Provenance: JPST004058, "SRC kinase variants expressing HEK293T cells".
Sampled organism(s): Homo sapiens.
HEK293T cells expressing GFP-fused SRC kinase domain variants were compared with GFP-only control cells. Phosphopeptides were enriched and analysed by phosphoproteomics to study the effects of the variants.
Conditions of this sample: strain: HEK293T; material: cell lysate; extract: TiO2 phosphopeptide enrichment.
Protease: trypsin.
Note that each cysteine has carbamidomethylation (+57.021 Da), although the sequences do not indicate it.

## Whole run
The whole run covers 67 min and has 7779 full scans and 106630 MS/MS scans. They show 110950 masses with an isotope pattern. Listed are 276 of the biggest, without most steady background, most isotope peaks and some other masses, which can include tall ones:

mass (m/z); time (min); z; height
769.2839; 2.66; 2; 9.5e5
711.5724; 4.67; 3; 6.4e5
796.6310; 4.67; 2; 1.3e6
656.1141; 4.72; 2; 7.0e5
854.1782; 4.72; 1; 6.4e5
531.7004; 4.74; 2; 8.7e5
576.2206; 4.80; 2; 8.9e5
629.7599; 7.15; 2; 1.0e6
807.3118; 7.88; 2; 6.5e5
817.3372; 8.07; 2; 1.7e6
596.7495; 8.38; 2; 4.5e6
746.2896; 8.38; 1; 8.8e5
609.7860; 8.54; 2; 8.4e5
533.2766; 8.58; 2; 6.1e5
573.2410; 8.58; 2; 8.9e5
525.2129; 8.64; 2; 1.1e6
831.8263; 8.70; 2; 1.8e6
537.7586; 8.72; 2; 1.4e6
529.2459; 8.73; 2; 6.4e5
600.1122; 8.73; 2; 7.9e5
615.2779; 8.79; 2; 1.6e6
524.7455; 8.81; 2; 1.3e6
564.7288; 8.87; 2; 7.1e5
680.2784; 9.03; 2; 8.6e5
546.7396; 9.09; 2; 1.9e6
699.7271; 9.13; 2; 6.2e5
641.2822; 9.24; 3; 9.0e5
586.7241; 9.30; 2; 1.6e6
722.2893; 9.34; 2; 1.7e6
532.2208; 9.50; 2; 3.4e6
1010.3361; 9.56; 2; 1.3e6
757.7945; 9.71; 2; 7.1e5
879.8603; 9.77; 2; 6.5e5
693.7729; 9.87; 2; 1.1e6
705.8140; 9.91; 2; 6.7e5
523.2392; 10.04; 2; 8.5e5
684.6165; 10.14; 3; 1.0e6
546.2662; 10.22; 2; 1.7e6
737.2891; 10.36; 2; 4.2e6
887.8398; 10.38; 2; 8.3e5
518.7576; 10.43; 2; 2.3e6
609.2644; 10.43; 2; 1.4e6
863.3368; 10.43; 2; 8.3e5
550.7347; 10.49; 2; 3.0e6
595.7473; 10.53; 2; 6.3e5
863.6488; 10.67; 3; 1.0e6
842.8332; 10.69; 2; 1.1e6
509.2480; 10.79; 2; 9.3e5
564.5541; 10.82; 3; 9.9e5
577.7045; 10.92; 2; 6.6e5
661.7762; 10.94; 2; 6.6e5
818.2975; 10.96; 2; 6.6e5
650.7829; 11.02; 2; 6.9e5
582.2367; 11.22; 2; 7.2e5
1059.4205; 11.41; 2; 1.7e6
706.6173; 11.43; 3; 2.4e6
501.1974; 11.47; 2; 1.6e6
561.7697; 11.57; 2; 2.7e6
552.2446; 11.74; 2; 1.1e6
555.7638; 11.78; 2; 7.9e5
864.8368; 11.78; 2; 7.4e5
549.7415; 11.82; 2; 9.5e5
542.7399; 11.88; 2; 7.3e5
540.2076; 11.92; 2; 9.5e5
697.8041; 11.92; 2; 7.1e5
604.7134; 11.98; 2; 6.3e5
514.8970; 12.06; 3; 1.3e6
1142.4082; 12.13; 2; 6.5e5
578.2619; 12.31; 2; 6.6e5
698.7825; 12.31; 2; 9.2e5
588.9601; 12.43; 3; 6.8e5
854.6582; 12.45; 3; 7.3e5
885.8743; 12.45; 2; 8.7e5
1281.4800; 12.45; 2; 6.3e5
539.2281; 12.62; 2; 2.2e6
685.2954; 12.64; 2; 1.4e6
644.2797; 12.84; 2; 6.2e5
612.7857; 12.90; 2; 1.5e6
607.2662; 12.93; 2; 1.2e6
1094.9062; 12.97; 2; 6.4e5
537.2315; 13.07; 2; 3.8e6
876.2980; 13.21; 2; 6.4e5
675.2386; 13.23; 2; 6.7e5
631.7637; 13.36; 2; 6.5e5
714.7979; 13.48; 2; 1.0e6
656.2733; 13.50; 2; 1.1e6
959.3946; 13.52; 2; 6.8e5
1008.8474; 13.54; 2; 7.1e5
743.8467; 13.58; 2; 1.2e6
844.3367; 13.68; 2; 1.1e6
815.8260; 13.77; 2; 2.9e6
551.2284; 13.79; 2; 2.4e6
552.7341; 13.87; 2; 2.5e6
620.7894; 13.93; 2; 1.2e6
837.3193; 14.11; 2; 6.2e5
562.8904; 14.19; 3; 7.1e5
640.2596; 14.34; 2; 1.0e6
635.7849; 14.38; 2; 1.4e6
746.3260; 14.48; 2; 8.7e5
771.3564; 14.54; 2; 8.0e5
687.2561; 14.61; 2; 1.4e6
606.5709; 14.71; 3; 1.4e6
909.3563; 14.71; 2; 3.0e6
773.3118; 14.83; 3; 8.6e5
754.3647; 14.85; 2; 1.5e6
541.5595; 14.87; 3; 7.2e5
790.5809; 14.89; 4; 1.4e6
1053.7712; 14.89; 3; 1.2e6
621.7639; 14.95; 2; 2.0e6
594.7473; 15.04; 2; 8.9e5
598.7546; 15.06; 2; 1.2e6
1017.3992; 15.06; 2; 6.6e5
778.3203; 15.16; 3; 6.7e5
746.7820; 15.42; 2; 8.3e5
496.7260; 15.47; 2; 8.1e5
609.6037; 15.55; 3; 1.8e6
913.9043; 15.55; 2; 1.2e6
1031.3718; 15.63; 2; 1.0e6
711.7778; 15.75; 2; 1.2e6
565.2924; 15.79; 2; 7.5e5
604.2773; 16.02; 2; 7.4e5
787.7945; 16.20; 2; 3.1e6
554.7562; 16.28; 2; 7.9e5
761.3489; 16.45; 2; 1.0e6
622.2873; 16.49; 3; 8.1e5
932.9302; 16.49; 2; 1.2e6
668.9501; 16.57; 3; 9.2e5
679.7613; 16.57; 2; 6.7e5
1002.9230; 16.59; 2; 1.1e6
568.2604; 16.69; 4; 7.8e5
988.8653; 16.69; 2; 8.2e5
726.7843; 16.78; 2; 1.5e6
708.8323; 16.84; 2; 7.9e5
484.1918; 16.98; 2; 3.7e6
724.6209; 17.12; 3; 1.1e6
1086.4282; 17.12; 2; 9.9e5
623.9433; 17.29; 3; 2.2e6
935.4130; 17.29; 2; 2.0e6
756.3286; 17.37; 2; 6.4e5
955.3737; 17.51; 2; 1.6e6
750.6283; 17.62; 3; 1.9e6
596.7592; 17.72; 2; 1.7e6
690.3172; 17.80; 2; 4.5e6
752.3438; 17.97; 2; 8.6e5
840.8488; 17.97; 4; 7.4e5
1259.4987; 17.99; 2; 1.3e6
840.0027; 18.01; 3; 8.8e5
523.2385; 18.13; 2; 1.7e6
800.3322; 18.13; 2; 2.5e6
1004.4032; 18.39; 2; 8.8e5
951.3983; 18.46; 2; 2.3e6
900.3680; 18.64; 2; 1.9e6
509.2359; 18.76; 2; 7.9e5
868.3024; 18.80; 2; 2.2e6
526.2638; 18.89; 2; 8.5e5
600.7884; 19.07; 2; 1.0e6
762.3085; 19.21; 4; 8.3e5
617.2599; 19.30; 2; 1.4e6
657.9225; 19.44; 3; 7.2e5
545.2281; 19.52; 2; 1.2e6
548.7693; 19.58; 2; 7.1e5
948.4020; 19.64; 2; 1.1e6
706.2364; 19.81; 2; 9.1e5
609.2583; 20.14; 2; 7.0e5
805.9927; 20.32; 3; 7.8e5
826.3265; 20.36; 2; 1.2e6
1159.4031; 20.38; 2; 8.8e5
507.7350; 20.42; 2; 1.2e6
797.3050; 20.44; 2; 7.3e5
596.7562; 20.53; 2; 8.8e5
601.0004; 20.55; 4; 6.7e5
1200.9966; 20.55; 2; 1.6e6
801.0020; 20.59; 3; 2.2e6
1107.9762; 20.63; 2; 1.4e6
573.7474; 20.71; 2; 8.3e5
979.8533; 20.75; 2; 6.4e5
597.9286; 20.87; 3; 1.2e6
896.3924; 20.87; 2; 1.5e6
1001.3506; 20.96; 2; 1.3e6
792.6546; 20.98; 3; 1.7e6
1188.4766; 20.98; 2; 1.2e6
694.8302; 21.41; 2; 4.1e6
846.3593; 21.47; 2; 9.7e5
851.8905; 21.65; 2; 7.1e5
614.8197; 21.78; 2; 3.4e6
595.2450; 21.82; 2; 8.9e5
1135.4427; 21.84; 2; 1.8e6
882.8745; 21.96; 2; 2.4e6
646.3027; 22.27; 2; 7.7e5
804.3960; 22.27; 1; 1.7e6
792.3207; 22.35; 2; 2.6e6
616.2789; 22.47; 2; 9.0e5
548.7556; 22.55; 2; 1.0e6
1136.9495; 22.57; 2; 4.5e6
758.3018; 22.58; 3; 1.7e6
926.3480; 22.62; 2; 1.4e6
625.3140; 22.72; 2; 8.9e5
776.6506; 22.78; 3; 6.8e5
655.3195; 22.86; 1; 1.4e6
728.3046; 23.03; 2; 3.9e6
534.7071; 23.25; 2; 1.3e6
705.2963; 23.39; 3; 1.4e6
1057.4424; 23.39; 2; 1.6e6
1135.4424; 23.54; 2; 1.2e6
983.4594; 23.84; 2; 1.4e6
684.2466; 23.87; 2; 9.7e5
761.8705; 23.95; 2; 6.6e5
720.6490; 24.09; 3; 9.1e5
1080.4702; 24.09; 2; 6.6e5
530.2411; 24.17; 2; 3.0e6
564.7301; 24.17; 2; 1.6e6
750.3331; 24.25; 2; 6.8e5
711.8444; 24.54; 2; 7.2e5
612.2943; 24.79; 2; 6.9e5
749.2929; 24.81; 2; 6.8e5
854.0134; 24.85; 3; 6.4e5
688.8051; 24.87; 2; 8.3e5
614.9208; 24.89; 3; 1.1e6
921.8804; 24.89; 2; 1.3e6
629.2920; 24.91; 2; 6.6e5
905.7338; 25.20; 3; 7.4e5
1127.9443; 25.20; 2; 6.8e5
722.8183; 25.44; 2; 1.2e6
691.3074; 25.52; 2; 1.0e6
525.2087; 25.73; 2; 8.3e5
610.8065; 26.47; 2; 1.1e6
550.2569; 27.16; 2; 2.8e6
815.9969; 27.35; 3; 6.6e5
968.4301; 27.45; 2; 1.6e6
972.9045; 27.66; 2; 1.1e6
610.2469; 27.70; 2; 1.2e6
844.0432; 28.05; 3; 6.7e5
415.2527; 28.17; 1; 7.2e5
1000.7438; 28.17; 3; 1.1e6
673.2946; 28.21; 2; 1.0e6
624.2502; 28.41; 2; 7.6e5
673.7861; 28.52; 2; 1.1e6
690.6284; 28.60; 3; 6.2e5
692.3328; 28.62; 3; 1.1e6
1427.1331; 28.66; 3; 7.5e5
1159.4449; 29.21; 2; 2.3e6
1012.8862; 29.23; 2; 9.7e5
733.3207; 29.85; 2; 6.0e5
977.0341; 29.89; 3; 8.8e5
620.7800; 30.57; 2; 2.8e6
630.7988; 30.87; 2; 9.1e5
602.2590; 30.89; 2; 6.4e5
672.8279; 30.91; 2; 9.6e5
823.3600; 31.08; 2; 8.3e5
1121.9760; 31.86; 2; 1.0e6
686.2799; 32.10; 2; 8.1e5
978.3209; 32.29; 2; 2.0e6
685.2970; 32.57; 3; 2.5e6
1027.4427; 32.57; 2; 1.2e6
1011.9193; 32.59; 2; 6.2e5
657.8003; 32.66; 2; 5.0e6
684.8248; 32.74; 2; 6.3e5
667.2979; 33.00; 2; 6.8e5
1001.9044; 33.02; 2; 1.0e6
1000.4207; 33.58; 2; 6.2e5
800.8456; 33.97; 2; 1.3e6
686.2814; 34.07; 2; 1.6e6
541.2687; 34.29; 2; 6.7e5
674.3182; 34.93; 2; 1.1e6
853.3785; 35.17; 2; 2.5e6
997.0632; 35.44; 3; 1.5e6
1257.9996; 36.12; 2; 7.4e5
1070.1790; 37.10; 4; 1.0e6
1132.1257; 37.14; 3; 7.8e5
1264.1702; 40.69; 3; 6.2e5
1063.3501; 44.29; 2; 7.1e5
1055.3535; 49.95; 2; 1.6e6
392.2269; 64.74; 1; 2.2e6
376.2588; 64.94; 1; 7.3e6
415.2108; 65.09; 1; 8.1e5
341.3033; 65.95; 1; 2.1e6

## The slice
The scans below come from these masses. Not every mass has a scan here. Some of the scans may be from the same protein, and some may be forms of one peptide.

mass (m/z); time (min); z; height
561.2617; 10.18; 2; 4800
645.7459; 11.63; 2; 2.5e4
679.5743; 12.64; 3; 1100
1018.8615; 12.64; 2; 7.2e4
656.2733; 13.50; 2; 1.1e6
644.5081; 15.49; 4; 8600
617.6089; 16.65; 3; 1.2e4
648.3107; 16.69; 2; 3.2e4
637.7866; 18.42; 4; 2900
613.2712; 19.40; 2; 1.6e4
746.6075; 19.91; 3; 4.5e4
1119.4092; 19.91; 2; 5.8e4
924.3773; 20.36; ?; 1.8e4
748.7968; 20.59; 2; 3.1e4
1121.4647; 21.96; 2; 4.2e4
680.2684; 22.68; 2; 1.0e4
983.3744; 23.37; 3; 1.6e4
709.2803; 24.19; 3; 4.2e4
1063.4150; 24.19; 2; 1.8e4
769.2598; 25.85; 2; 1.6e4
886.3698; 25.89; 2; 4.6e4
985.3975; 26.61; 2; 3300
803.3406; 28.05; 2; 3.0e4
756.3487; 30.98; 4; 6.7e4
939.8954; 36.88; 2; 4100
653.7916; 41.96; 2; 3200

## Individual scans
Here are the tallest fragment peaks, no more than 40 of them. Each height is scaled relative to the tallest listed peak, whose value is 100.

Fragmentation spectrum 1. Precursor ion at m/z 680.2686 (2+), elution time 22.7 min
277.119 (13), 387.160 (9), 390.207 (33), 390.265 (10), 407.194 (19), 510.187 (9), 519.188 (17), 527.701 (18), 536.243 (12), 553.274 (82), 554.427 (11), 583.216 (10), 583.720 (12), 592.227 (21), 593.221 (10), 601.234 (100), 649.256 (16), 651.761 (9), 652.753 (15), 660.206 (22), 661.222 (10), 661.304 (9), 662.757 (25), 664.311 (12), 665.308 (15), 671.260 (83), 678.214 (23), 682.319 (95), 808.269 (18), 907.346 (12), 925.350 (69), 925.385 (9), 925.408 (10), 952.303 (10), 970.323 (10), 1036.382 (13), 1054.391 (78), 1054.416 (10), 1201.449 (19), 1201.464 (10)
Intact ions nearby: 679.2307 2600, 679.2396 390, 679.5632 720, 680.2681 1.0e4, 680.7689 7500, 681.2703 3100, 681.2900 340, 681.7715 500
Assigned peaks: 390.21 y3; 553.27 y4; 682.32 y5; 925.35 y6; 1054.39 y7; 527.70 y7++; 1201.45 y8; 601.23 y8++; 651.76 y9++; 678.21 b5; 970.32 b7; 536.24 y4-NH3; 664.31 y5-H2O; 907.35 y6-H2O; 1036.38 y7-H2O; 519.19 y7-NH3++; 592.23 y8-H2O++; 660.21 b5-H2O; 952.30 b7-H2O; 671.26 prec-H2O++; 277.12 internal FE
Top hit: GTFEY(+79.97)EYSQR
Posterior probability: 99%

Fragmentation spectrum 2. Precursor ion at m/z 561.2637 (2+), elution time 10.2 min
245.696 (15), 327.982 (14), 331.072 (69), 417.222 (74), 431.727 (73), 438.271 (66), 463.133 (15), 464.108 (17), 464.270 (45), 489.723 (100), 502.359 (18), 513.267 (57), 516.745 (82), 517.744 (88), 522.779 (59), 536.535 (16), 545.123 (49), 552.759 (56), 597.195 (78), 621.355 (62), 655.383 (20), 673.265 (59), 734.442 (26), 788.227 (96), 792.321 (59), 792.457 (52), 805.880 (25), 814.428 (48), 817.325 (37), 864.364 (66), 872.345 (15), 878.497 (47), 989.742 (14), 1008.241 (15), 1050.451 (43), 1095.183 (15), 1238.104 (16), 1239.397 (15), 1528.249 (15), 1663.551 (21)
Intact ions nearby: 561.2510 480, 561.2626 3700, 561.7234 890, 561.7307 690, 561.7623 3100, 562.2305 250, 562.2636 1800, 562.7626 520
Assigned peaks: 621.36 y6; 734.44 y7; 878.50 y9; 331.07 b2; 673.27 b6; 552.76 prec-NH3++
Top hit: Y(+79.97)SGLTASSKK
Posterior probability: 98%

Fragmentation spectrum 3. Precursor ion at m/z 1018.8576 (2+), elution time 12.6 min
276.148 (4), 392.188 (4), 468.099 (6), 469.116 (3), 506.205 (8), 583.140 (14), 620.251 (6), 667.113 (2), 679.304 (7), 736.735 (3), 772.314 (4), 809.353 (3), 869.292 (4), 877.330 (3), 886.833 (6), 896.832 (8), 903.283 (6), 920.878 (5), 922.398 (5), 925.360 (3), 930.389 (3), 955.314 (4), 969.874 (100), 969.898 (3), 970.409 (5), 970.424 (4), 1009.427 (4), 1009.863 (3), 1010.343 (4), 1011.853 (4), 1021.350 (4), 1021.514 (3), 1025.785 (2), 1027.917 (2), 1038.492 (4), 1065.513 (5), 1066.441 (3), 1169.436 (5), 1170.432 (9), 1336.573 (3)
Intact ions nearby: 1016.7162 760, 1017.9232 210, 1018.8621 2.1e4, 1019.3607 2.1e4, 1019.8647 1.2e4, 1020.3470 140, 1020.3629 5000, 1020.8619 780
Assigned peaks: 506.21 y4; 620.25 y5; 1169.44 y10; 583.14 b5; 955.31 y8-H2O; 877.33 y15-H3PO4++; 896.83 b16-H3PO4++; 969.87 prec-H3PO4++; 1009.86 prec-H2O++; 1010.34 prec-NH3++
Top hit: ANS(+79.97)DDERPVAS(+79.97)DNDDEK
Posterior probability: 90%

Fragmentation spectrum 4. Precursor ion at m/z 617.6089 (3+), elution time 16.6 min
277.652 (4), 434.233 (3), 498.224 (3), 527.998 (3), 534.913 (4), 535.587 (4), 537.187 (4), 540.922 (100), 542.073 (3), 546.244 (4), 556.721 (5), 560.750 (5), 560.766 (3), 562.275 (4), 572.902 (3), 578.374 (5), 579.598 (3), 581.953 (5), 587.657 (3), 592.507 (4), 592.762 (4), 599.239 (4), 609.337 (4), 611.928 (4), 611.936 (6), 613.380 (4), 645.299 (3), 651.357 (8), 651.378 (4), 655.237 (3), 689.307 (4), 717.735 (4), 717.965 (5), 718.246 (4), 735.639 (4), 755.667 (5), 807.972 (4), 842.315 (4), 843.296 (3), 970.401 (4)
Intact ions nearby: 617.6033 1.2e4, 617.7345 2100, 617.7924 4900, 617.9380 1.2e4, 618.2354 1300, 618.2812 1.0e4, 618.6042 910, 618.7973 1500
Assigned peaks: 277.65 y4++; 651.36 y5; 562.28 y8++; 540.92 y12+++; 599.24 b5; 611.93 prec-NH3+++
Top hit: DDPRDETY(+79.97)KPHLER
Posterior probability: 85%

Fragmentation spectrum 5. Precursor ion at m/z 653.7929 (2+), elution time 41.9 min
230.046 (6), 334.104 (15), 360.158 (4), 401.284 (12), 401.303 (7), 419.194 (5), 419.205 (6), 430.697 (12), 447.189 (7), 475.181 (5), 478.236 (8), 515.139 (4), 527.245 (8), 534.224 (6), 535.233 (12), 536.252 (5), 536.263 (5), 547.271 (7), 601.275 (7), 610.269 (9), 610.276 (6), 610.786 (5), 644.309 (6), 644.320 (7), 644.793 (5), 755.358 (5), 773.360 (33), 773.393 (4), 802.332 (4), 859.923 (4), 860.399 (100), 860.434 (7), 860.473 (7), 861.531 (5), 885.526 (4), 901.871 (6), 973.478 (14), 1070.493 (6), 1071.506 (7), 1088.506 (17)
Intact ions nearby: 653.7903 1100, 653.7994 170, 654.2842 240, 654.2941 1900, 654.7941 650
Assigned peaks: 401.28 y3; 644.32 y4; 773.36 y5; 860.40 y6; 430.70 y6++; 973.48 y7; 1088.51 y8; 610.28 y9++; 334.10 b3; 447.19 b4; 534.22 b5; 755.36 y5-H2O; 478.24 y7-H2O++; 1070.49 y8-H2O; 536.25 y8-NH3++; 601.28 y9-H2O++; 419.19 a4; 644.79 prec-H2O++; 360.16 internal MDL
Top hit: SMDLSEY(+79.97)IIR
Posterior probability: 99%

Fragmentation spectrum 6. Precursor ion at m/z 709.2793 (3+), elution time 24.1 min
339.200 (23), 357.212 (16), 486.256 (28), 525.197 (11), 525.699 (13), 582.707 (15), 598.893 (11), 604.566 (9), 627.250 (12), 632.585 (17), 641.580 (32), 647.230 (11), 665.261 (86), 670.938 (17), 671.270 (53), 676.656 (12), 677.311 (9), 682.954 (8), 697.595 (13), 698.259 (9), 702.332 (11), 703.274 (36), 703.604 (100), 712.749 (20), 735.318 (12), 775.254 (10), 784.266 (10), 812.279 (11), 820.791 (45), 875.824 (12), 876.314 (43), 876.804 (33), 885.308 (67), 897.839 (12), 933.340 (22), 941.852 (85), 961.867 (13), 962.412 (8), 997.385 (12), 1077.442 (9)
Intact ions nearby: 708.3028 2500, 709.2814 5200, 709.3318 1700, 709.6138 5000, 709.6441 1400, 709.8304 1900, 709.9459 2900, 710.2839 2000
Assigned peaks: 735.32 y6; 525.20 y8++; 582.71 y9++; 647.23 y10++; 712.75 y11++; 820.79 y13++; 885.31 y14++; 941.85 y15++; 670.94 y16+++; 357.21 b3; 486.26 b4; 702.33 b6; 962.41 b8; 1077.44 b9; 897.84 b14++; 961.87 b15++; 997.39 b16++; 812.28 y13-NH3++; 876.31 y14-H2O++; 876.80 y14-NH3++; 933.34 y15-NH3++; 339.20 b3-H2O; 703.27 prec-H2O+++; 703.60 prec-NH3+++; 525.70 y8++ isotope
Top hit: DKLESEMEDAY(+79.97)HEHQAN
Posterior probability: 99%

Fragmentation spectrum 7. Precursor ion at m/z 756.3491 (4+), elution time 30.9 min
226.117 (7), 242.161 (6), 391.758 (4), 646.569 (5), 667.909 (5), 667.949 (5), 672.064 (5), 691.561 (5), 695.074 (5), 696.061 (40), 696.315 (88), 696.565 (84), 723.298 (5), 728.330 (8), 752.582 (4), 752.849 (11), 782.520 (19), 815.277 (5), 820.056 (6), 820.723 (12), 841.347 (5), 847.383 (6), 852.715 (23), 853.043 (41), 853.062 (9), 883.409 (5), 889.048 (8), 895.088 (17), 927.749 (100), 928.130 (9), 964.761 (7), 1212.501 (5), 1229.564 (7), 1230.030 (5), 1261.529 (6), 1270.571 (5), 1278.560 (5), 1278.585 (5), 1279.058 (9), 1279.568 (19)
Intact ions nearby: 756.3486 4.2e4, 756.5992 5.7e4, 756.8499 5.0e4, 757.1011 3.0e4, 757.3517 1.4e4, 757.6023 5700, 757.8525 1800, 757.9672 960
Assigned peaks: 782.52 y7; 391.76 y7++; 1230.03 y21++; 1278.56 y22++; 852.72 y22+++; 927.75 y24+++; 696.06 y24++++; 1229.56 y22-H3PO4++; 696.32 y24++++ isotope; 696.57 y24++++ 2nd isotope; 853.04 y22+++ isotope; 1279.06 y22++ isotope; 1279.57 y22++ 2nd isotope
Top hit: IQPQPPDEDGDHS(+79.97)DKEDEQPQVVVLK
Posterior probability: 60%

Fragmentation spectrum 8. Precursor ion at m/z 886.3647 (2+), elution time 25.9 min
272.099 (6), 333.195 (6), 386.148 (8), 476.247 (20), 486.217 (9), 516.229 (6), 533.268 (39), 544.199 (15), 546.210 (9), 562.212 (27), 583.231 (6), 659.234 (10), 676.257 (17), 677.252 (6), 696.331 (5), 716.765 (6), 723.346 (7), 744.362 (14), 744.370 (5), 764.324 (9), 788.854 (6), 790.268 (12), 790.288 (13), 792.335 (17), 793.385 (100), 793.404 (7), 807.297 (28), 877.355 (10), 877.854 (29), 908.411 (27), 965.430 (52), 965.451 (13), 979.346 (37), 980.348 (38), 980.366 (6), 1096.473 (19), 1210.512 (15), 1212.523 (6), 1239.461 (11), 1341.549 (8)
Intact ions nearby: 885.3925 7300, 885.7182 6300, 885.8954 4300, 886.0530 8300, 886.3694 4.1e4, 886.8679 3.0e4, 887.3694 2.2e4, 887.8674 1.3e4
Assigned peaks: 476.25 y5; 533.27 y6; 696.33 y7; 793.39 y8; 908.41 y9; 965.43 y10; 1096.47 y11; 1210.51 y12; 1341.55 y13; 792.34 y17++; 562.21 b7; 676.26 b8; 807.30 b9; 979.35 b11; 1239.46 b13; 544.20 b7-H2O; 659.23 b8-NH3; 790.27 b9-NH3; 877.36 prec-H2O++; 877.85 prec-NH3++; 980.35 b11 isotope
Top hit: MGGGGAMNMGDPYGSGGQK
Posterior probability: 99%

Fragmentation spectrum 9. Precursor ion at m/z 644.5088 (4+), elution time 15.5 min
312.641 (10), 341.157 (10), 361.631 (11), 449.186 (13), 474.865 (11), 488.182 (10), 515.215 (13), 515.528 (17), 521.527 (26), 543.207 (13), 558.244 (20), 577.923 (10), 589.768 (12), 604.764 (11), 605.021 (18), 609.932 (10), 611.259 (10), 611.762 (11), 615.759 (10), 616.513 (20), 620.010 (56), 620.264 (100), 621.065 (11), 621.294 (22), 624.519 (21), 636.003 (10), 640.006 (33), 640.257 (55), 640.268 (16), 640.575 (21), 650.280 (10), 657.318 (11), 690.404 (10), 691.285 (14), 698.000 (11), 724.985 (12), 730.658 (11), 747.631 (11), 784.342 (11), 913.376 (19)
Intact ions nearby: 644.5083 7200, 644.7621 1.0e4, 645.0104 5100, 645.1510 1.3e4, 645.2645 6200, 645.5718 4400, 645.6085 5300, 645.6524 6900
Assigned peaks: 657.32 y6; 784.34 y14++; 913.38 y16++; 521.53 b14+++; 341.16 b3-H3PO4; 515.22 b5-H3PO4; 620.01 prec-H3PO4++++; 640.01 prec-H2O++++; 640.26 prec-NH3++++; 620.26 prec-H3PO4++++ isotope
Top hit: RDS(+79.97)SSHEETGASHTLY(+79.97)GHGVCK
Posterior probability: 40%
Other possibilities: RDSS(+79.97)SHEETGASHTLY(+79.97)GHGVCK 15%; RDSSS(+79.97)HEETGASHTLY(+79.97)GHGVCK 10%; RDS(+79.97)SSHEETGAS(+79.97)HTLYGHGVCK 5%
These differ only in where the modification sits.

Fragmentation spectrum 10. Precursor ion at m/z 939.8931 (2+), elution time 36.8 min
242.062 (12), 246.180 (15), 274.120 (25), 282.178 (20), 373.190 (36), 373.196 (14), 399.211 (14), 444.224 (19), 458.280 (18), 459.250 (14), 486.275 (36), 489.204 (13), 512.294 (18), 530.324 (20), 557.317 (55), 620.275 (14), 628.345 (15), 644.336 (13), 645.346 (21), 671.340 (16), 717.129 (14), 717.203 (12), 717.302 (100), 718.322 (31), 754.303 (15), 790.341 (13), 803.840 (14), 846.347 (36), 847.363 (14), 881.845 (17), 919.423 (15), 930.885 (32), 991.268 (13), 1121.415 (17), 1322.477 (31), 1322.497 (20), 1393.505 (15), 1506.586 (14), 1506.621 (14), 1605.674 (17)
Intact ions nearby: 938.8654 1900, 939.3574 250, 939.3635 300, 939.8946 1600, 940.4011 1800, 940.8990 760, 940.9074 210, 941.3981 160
Assigned peaks: 246.18 y2; 489.20 y3; 717.30 y5; 846.35 y6; 1121.42 y8; 1322.48 y10; 1393.51 y11; 1506.59 y12; 1605.67 y13; 274.12 b2; 373.19 b3; 486.28 b4; 557.32 b5; 644.34 b6; 458.28 a4; 930.89 prec-H2O++; 444.22 internal CVLA
Top hit: LCVLASNCDEPMY(+79.97)VK
Posterior probability: 99%

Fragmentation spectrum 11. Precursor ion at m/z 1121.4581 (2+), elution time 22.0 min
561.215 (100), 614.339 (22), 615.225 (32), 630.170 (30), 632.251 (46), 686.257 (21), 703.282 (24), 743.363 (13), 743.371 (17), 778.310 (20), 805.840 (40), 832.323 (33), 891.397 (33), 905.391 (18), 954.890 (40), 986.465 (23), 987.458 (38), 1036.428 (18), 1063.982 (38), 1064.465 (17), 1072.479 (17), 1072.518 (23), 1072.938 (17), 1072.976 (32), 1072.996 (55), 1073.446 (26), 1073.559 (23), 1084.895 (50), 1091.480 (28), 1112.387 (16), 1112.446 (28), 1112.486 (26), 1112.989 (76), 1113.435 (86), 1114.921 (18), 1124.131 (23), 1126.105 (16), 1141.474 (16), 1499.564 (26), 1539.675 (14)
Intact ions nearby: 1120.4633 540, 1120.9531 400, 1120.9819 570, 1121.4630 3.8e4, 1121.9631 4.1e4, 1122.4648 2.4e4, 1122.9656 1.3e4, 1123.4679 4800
Assigned peaks: 743.37 y6; 986.47 y8; 805.84 y14++; 561.22 b5; 632.25 b6; 703.28 b7; 832.32 b8; 1499.56 b14; 615.23 b6-NH3; 686.26 b7-NH3; 1072.48 prec-H3PO4++; 1112.45 prec-H2O++; 1072.98 prec-H3PO4++ isotope
Top hit: EQSSEAAETGVS(+79.97)ENEENPVR
Posterior probability: 75%
Other possibilities: EQSSEAAET(+79.97)GVSENEENPVR 15%
These differ only in where the modification sits.

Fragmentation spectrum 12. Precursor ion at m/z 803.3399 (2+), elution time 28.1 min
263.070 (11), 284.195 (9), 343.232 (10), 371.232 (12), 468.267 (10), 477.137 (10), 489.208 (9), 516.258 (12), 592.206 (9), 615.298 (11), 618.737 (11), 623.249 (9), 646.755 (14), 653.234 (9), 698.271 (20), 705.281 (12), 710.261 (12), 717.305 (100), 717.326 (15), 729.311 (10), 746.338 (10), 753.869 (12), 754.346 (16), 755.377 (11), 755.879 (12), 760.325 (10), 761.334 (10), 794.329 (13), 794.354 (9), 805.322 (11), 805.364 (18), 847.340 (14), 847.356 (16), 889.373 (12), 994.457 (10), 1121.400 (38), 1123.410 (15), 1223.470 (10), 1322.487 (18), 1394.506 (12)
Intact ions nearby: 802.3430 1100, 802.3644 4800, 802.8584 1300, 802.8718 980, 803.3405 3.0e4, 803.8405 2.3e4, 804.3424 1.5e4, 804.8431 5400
Compared with scan 10, this peptide measures about 273.11 Da lighter. Recurring here: that scan's y3, y5, y8 and y10. Shifted by that mass: that scan's b6 to 371.23 (b4 here).
Assigned peaks: 489.21 y3; 717.31 y5; 1121.40 y8; 1322.49 y10; 284.20 b3; 371.23 b4; 760.33 b7; 889.37 b8; 653.23 y10-NH3++; 343.23 a4; 754.35 prec-H3PO4++; 794.33 prec-H2O++; 477.14 internal SNCD
Top hit: VLASNCDEPMY(+79.97)VK
Posterior probability: 99%

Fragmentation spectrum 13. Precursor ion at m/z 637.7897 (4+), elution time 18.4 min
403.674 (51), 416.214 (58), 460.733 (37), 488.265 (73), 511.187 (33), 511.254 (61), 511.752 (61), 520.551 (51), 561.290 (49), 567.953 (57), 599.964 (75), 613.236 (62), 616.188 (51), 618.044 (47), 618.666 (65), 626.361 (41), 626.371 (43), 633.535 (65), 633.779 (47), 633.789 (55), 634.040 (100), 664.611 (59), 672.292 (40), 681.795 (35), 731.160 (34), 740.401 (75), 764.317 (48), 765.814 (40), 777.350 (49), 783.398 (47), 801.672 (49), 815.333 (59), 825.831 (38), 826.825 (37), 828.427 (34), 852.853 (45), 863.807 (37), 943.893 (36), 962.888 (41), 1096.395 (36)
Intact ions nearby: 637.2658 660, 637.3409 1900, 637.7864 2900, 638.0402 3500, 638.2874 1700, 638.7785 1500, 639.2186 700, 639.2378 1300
Assigned peaks: 626.36 y5; 740.40 y6; 764.32 y12++; 664.61 y16+++; 783.40 b7; 460.73 b8++; 511.25 b9++; 825.83 b13++; 672.29 b11-H2O++; 633.54 prec-NH3++++; 511.75 b9++ isotope; 633.79 prec-NH3++++ isotope; 634.04 prec-NH3++++ 2nd isotope
Top hit: RSEALPEHTPY(+79.97)CEASNPRPEK
Posterior probability: 90%

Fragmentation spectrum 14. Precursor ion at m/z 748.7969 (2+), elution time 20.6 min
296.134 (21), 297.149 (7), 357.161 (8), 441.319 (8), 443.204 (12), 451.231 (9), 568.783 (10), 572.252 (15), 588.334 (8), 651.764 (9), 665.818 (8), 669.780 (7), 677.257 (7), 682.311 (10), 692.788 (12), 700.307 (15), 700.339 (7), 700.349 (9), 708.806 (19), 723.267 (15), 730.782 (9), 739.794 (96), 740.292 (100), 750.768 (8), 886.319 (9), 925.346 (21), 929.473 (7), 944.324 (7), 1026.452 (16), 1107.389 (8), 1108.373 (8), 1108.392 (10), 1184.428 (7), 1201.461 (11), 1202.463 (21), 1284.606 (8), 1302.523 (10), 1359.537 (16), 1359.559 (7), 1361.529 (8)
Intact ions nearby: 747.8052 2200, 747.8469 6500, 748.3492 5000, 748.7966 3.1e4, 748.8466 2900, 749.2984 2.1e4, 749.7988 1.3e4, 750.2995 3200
Against scan 1, the neutral mass is about 137.06 Da heavier. The peaks in common include that scan's y5, y6, y8 and y9++. Moved by the same mass: scan 1's b7 to 1107.39 (b8 here).
Assigned peaks: 682.31 y5; 925.35 y6; 1201.46 y8; 1302.52 y9; 651.76 y9++; 1359.54 y10; 296.13 b3; 443.20 b4; 572.25 b5; 944.32 b7; 1107.39 b8; 1184.43 y8-NH3; 739.79 prec-H2O++; 740.29 prec-NH3++; 1108.39 b8 isotope
Top hit: HGTFEY(+79.97)EYSQR
Posterior probability: 98%

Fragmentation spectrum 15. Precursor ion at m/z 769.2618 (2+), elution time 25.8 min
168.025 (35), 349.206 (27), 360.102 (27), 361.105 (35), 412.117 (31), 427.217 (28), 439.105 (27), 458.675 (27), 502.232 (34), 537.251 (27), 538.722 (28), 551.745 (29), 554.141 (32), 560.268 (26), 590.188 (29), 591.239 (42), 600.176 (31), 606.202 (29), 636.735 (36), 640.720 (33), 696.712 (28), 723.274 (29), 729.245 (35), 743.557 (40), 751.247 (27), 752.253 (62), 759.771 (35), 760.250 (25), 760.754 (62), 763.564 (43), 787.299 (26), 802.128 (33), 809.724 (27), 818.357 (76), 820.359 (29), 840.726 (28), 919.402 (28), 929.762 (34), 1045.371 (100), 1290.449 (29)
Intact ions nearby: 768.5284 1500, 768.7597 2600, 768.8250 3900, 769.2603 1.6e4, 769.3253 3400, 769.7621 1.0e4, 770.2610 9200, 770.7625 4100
Assigned peaks: 787.30 b6; 1045.37 b8; 560.27 b5-H3PO4; 818.36 b7-H3PO4; 760.25 prec-H2O++; 760.75 prec-NH3++; 360.10 internal EDD
Top hit: YVIS(+79.97)DEEEEDDD
Posterior probability: 90%

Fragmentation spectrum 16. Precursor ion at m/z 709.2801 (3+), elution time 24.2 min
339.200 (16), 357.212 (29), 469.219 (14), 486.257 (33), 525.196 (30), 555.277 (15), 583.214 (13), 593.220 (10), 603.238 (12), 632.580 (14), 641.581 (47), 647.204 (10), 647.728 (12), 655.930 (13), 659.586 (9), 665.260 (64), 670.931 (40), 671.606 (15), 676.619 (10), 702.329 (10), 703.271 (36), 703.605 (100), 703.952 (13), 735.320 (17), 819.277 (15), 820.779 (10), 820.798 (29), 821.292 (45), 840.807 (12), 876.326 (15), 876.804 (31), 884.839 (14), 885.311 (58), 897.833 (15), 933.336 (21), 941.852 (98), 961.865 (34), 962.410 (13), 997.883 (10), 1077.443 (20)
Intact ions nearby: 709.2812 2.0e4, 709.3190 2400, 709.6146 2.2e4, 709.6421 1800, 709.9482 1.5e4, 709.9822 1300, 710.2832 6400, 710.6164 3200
The same precursor as scan 6 and at about the same time. Shared peaks include that scan's b14++, b15++, y6, y8++, y13++, y14++, y15++ and y16+++.
Assigned peaks: 469.22 y4; 735.32 y6; 525.20 y8++; 820.78 y13++; 885.31 y14++; 941.85 y15++; 670.93 y16+++; 357.21 b3; 486.26 b4; 702.33 b6; 962.41 b8; 1077.44 b9; 897.83 b14++; 961.87 b15++; 876.80 y14-NH3++; 933.34 y15-NH3++; 339.20 b3-H2O; 555.28 b5-H2O; 820.80 b13-NH3++; 676.62 prec-H3PO4+++; 703.27 prec-H2O+++; 703.61 prec-NH3+++; 821.29 b13-NH3++ isotope
Top hit: DKLESEMEDAY(+79.97)HEHQAN
Posterior probability: 99%

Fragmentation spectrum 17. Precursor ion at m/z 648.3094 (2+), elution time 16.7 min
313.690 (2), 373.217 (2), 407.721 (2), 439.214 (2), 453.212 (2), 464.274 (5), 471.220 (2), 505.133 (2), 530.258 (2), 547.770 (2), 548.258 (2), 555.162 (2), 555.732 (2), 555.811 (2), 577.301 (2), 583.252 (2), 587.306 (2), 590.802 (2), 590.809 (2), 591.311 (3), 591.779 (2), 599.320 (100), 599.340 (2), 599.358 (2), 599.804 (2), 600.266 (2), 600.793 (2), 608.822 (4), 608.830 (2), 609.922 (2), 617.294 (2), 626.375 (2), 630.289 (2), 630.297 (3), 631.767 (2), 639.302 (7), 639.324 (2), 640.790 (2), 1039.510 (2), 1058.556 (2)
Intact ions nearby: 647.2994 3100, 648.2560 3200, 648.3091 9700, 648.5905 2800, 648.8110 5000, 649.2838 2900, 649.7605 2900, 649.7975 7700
Assigned peaks: 373.22 y3; 626.38 y5; 313.69 y5++; 464.27 y8++; 547.77 y9++; 555.81 y10-H3PO4++; 471.22 b5-H3PO4; 599.32 prec-H3PO4++; 639.30 prec-H2O++
Top hit: SNS(+79.97)LSTPRPTR
Posterior probability: 85%
Other possibilities: SNSLST(+79.97)PRPTR 5%
These differ only in where the modification sits.

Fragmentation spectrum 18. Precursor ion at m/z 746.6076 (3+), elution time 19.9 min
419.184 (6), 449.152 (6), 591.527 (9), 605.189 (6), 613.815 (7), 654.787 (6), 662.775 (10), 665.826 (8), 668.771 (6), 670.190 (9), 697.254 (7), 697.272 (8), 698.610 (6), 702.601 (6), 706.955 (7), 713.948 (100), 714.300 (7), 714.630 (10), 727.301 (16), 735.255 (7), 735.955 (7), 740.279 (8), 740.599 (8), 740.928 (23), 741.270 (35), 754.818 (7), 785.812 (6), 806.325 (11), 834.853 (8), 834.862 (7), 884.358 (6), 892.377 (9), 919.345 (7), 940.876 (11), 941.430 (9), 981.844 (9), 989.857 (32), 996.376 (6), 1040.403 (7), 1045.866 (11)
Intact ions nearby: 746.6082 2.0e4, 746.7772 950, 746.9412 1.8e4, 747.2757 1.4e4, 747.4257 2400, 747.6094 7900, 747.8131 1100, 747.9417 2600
Assigned peaks: 419.18 y3; 662.78 y10++; 727.30 y11++; 989.86 y15++; 670.19 b5; 941.43 y8-H3PO4; 940.88 y15-H3PO4++; 713.95 prec-H3PO4+++; 740.60 prec-H2O+++; 740.93 prec-NH3+++
Top hit: MQNT(+79.97)DDEERPQLS(+79.97)DDER
Posterior probability: 90%

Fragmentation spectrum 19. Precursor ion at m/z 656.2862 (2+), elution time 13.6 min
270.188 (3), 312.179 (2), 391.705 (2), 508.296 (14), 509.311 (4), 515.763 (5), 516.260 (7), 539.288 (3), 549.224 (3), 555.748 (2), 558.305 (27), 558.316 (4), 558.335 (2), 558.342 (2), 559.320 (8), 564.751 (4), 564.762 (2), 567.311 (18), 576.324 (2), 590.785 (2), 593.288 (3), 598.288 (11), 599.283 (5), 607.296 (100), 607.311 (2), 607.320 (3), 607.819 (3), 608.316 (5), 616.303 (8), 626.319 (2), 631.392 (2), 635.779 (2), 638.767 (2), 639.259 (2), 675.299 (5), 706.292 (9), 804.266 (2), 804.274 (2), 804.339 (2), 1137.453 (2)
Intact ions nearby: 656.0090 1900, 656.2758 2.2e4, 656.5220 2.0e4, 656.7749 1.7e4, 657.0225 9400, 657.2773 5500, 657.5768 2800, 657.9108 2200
Assigned peaks: 312.18 y2; 508.30 y4; 675.30 y5; 804.34 y6; 270.19 b2; 804.27 b6; 1137.45 b9; 539.29 b5-H3PO4; 706.29 b6-H3PO4; 607.30 prec-H3PO4++
Top hit: LRAS(+79.97)ES(+79.97)PVHR
Posterior probability: 99%

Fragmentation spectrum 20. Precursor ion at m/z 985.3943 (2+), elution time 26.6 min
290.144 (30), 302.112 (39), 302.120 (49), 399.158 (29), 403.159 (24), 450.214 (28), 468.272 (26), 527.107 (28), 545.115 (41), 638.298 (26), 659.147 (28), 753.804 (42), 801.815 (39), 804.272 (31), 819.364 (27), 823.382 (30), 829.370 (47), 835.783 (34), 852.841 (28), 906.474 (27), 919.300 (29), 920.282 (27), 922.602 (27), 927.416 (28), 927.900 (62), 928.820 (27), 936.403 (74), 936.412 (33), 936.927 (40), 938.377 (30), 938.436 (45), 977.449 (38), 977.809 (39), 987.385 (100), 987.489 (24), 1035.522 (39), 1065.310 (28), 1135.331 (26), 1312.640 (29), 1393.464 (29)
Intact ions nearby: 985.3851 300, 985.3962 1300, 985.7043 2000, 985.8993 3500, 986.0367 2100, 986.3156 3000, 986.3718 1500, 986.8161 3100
Assigned peaks: 545.12 y4; 659.15 y5; 1135.33 y9; 906.47 b10; 1035.52 b11; 527.11 y4-H2O; 801.82 y15-H3PO4++; 819.36 b16-H2O++; 936.40 prec-H3PO4++
Top hit: GVIQHTGAAAEEFNDDT(+79.97)D
Posterior probability: 75%

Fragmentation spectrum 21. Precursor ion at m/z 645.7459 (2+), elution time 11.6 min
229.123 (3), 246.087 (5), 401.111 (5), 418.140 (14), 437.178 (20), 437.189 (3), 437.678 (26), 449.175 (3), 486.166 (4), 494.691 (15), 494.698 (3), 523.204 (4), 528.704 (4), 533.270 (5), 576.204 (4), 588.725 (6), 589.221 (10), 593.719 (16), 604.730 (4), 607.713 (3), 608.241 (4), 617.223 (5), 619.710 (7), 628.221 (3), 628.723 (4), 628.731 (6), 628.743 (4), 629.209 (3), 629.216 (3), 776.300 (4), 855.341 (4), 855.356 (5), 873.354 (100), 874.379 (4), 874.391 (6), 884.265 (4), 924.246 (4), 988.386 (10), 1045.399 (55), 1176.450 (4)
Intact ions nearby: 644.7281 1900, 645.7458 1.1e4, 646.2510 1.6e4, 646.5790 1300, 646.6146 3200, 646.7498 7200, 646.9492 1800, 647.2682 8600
Assigned peaks: 533.27 y6; 776.30 y7; 873.35 y8; 437.18 y8++; 988.39 y9; 494.69 y9++; 1045.40 y10; 523.20 y10++; 1176.45 y11; 588.73 y11++; 418.14 b4; 855.34 y8-H2O; 401.11 b4-NH3; 884.27 b8-H2O
Top hit: NMGDPY(+79.97)GSGGQK
Posterior probability: 99%

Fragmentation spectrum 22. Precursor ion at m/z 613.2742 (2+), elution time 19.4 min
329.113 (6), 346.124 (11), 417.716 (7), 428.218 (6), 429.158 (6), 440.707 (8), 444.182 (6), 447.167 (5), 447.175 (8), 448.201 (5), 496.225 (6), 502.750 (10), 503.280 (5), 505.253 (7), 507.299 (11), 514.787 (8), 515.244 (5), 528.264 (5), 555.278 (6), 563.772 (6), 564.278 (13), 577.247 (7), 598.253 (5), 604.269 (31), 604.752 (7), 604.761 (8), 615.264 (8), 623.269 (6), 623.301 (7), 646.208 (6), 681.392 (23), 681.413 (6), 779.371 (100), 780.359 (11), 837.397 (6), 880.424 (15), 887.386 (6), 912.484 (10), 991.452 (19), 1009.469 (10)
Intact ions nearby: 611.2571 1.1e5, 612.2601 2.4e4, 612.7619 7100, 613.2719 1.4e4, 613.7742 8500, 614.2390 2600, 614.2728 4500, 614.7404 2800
Assigned peaks: 779.37 y7; 880.42 y8; 440.71 y8++; 1009.47 y9; 346.12 b3; 447.18 b4; 615.26 b6; 681.39 y7-H3PO4; 991.45 y9-H2O; 496.23 y9-H2O++; 429.16 b4-H2O; 564.28 prec-H3PO4++; 604.27 prec-H2O++; 604.76 prec-NH3++
Top hit: SEETPAIS(+79.97)PSK
Posterior probability: 40%
Other possibilities: SEETPAISPS(+79.97)K 10%
These differ only in where the modification sits.

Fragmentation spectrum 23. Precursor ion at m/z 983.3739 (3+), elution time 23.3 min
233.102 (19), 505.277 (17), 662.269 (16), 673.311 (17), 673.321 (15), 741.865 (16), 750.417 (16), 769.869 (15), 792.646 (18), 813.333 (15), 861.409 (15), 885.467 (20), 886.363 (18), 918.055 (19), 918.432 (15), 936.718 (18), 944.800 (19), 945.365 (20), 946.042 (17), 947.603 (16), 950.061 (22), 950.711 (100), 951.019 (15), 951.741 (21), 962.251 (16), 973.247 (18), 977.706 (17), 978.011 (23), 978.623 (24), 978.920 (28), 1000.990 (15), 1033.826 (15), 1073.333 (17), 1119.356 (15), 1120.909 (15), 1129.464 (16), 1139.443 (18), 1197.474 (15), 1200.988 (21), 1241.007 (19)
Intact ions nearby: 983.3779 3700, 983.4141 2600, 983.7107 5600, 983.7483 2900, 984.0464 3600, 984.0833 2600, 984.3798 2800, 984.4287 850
Assigned peaks: 950.71 prec-H3PO4+++; 977.71 prec-NH3+++
Top hit: DDS(+79.97)THESLSQESESEEDGIHVDS(+79.97)QK
Posterior probability: 10%
Other possibilities: DDSTHES(+79.97)LSQESESEEDGIHVDS(+79.97)QK 10%; DDSTHESLSQESES(+79.97)EEDGIHVDS(+79.97)QK 5%; DDSTHESLSQES(+79.97)ESEEDGIHVDS(+79.97)QK 5%
These differ only in where the modification sits.

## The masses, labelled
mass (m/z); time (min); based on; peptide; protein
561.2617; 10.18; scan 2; Y(+79.97)SGLTASSKK; KIAA1143
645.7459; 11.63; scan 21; NMGDPY(+79.97)GSGGQK; SFPQ
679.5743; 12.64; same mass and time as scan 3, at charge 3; ANS(+79.97)DDERPVAS(+79.97)DNDDEK; LEO1
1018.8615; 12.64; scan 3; ANS(+79.97)DDERPVAS(+79.97)DNDDEK; LEO1
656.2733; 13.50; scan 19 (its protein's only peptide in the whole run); LRAS(+79.97)ES(+79.97)PVHR; PLPP6 (rests on one peptide)
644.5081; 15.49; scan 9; RDS(+79.97)SSHEETGASHTLY(+79.97)GHGVCK (only a guess); FOXP2, if the peptide is right
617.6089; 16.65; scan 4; DDPRDETY(+79.97)KPHLER; ZFP91
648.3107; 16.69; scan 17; SNS(+79.97)LSTPRPTR (site uncertain); CEP170B
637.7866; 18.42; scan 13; RSEALPEHTPY(+79.97)CEASNPRPEK; CEP170B
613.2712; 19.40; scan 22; SEETPAIS(+79.97)PSK (only a guess); DUT, if the peptide is right
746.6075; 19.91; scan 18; MQNT(+79.97)DDEERPQLS(+79.97)DDER; LEO1
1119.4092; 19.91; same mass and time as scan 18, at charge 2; MQNT(+79.97)DDEERPQLS(+79.97)DDER; LEO1
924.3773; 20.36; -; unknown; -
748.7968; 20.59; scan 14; HGTFEY(+79.97)EYSQR; SFPQ
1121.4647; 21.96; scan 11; EQSSEAAETGVS(+79.97)ENEENPVR (site uncertain); PDS5A
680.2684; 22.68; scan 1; GTFEY(+79.97)EYSQR; SFPQ
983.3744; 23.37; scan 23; DDS(+79.97)THESLSQESESEEDGIHVDS(+79.97)QK (only a guess); RPAP3, if the peptide is right
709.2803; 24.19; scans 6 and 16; DKLESEMEDAY(+79.97)HEHQAN; SFPQ
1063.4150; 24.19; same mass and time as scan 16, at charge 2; DKLESEMEDAY(+79.97)HEHQAN; SFPQ
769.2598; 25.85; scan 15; YVIS(+79.97)DEEEEDDD; LEO1
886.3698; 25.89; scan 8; MGGGGAMNMGDPYGSGGQK; SFPQ
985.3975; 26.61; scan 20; GVIQHTGAAAEEFNDDT(+79.97)D (uncertain); RNF139, if the peptide is right
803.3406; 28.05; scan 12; VLASNCDEPMY(+79.97)VK; RPS12
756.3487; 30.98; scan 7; IQPQPPDEDGDHS(+79.97)DKEDEQPQVVVLK (uncertain); KIAA1143, if the peptide is right
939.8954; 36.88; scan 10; LCVLASNCDEPMY(+79.97)VK; RPS12
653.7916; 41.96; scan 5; SMDLSEY(+79.97)IIR; NAT10

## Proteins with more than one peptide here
- Scans 1, 6, 8, 14, 16 and 21: 5 peptides of Splicing factor, proline- and glutamine-rich (SFPQ, P23246). These scans cover residues 483-493, 517-533 and 612-630 of its 707 residues.
- Scans 3, 15 and 18: 3 peptides of RNA polymerase-associated protein LEO1 (LEO1, Q8WVC0). These scans cover residues 185-201, 210-226 and 655-666 of its 666 residues.
- Scans 10 and 12: 2 peptides of Small ribosomal subunit protein eS12 (RPS12, P25398). These scans cover residues 49-63 of its 132 residues.
- Scans 13 and 17: 2 peptides of Centrosomal protein of 170 kDa protein B (CEP170B, Q9Y4F5). These scans cover residues 130-150 and 1112-1122 of its 1589 residues.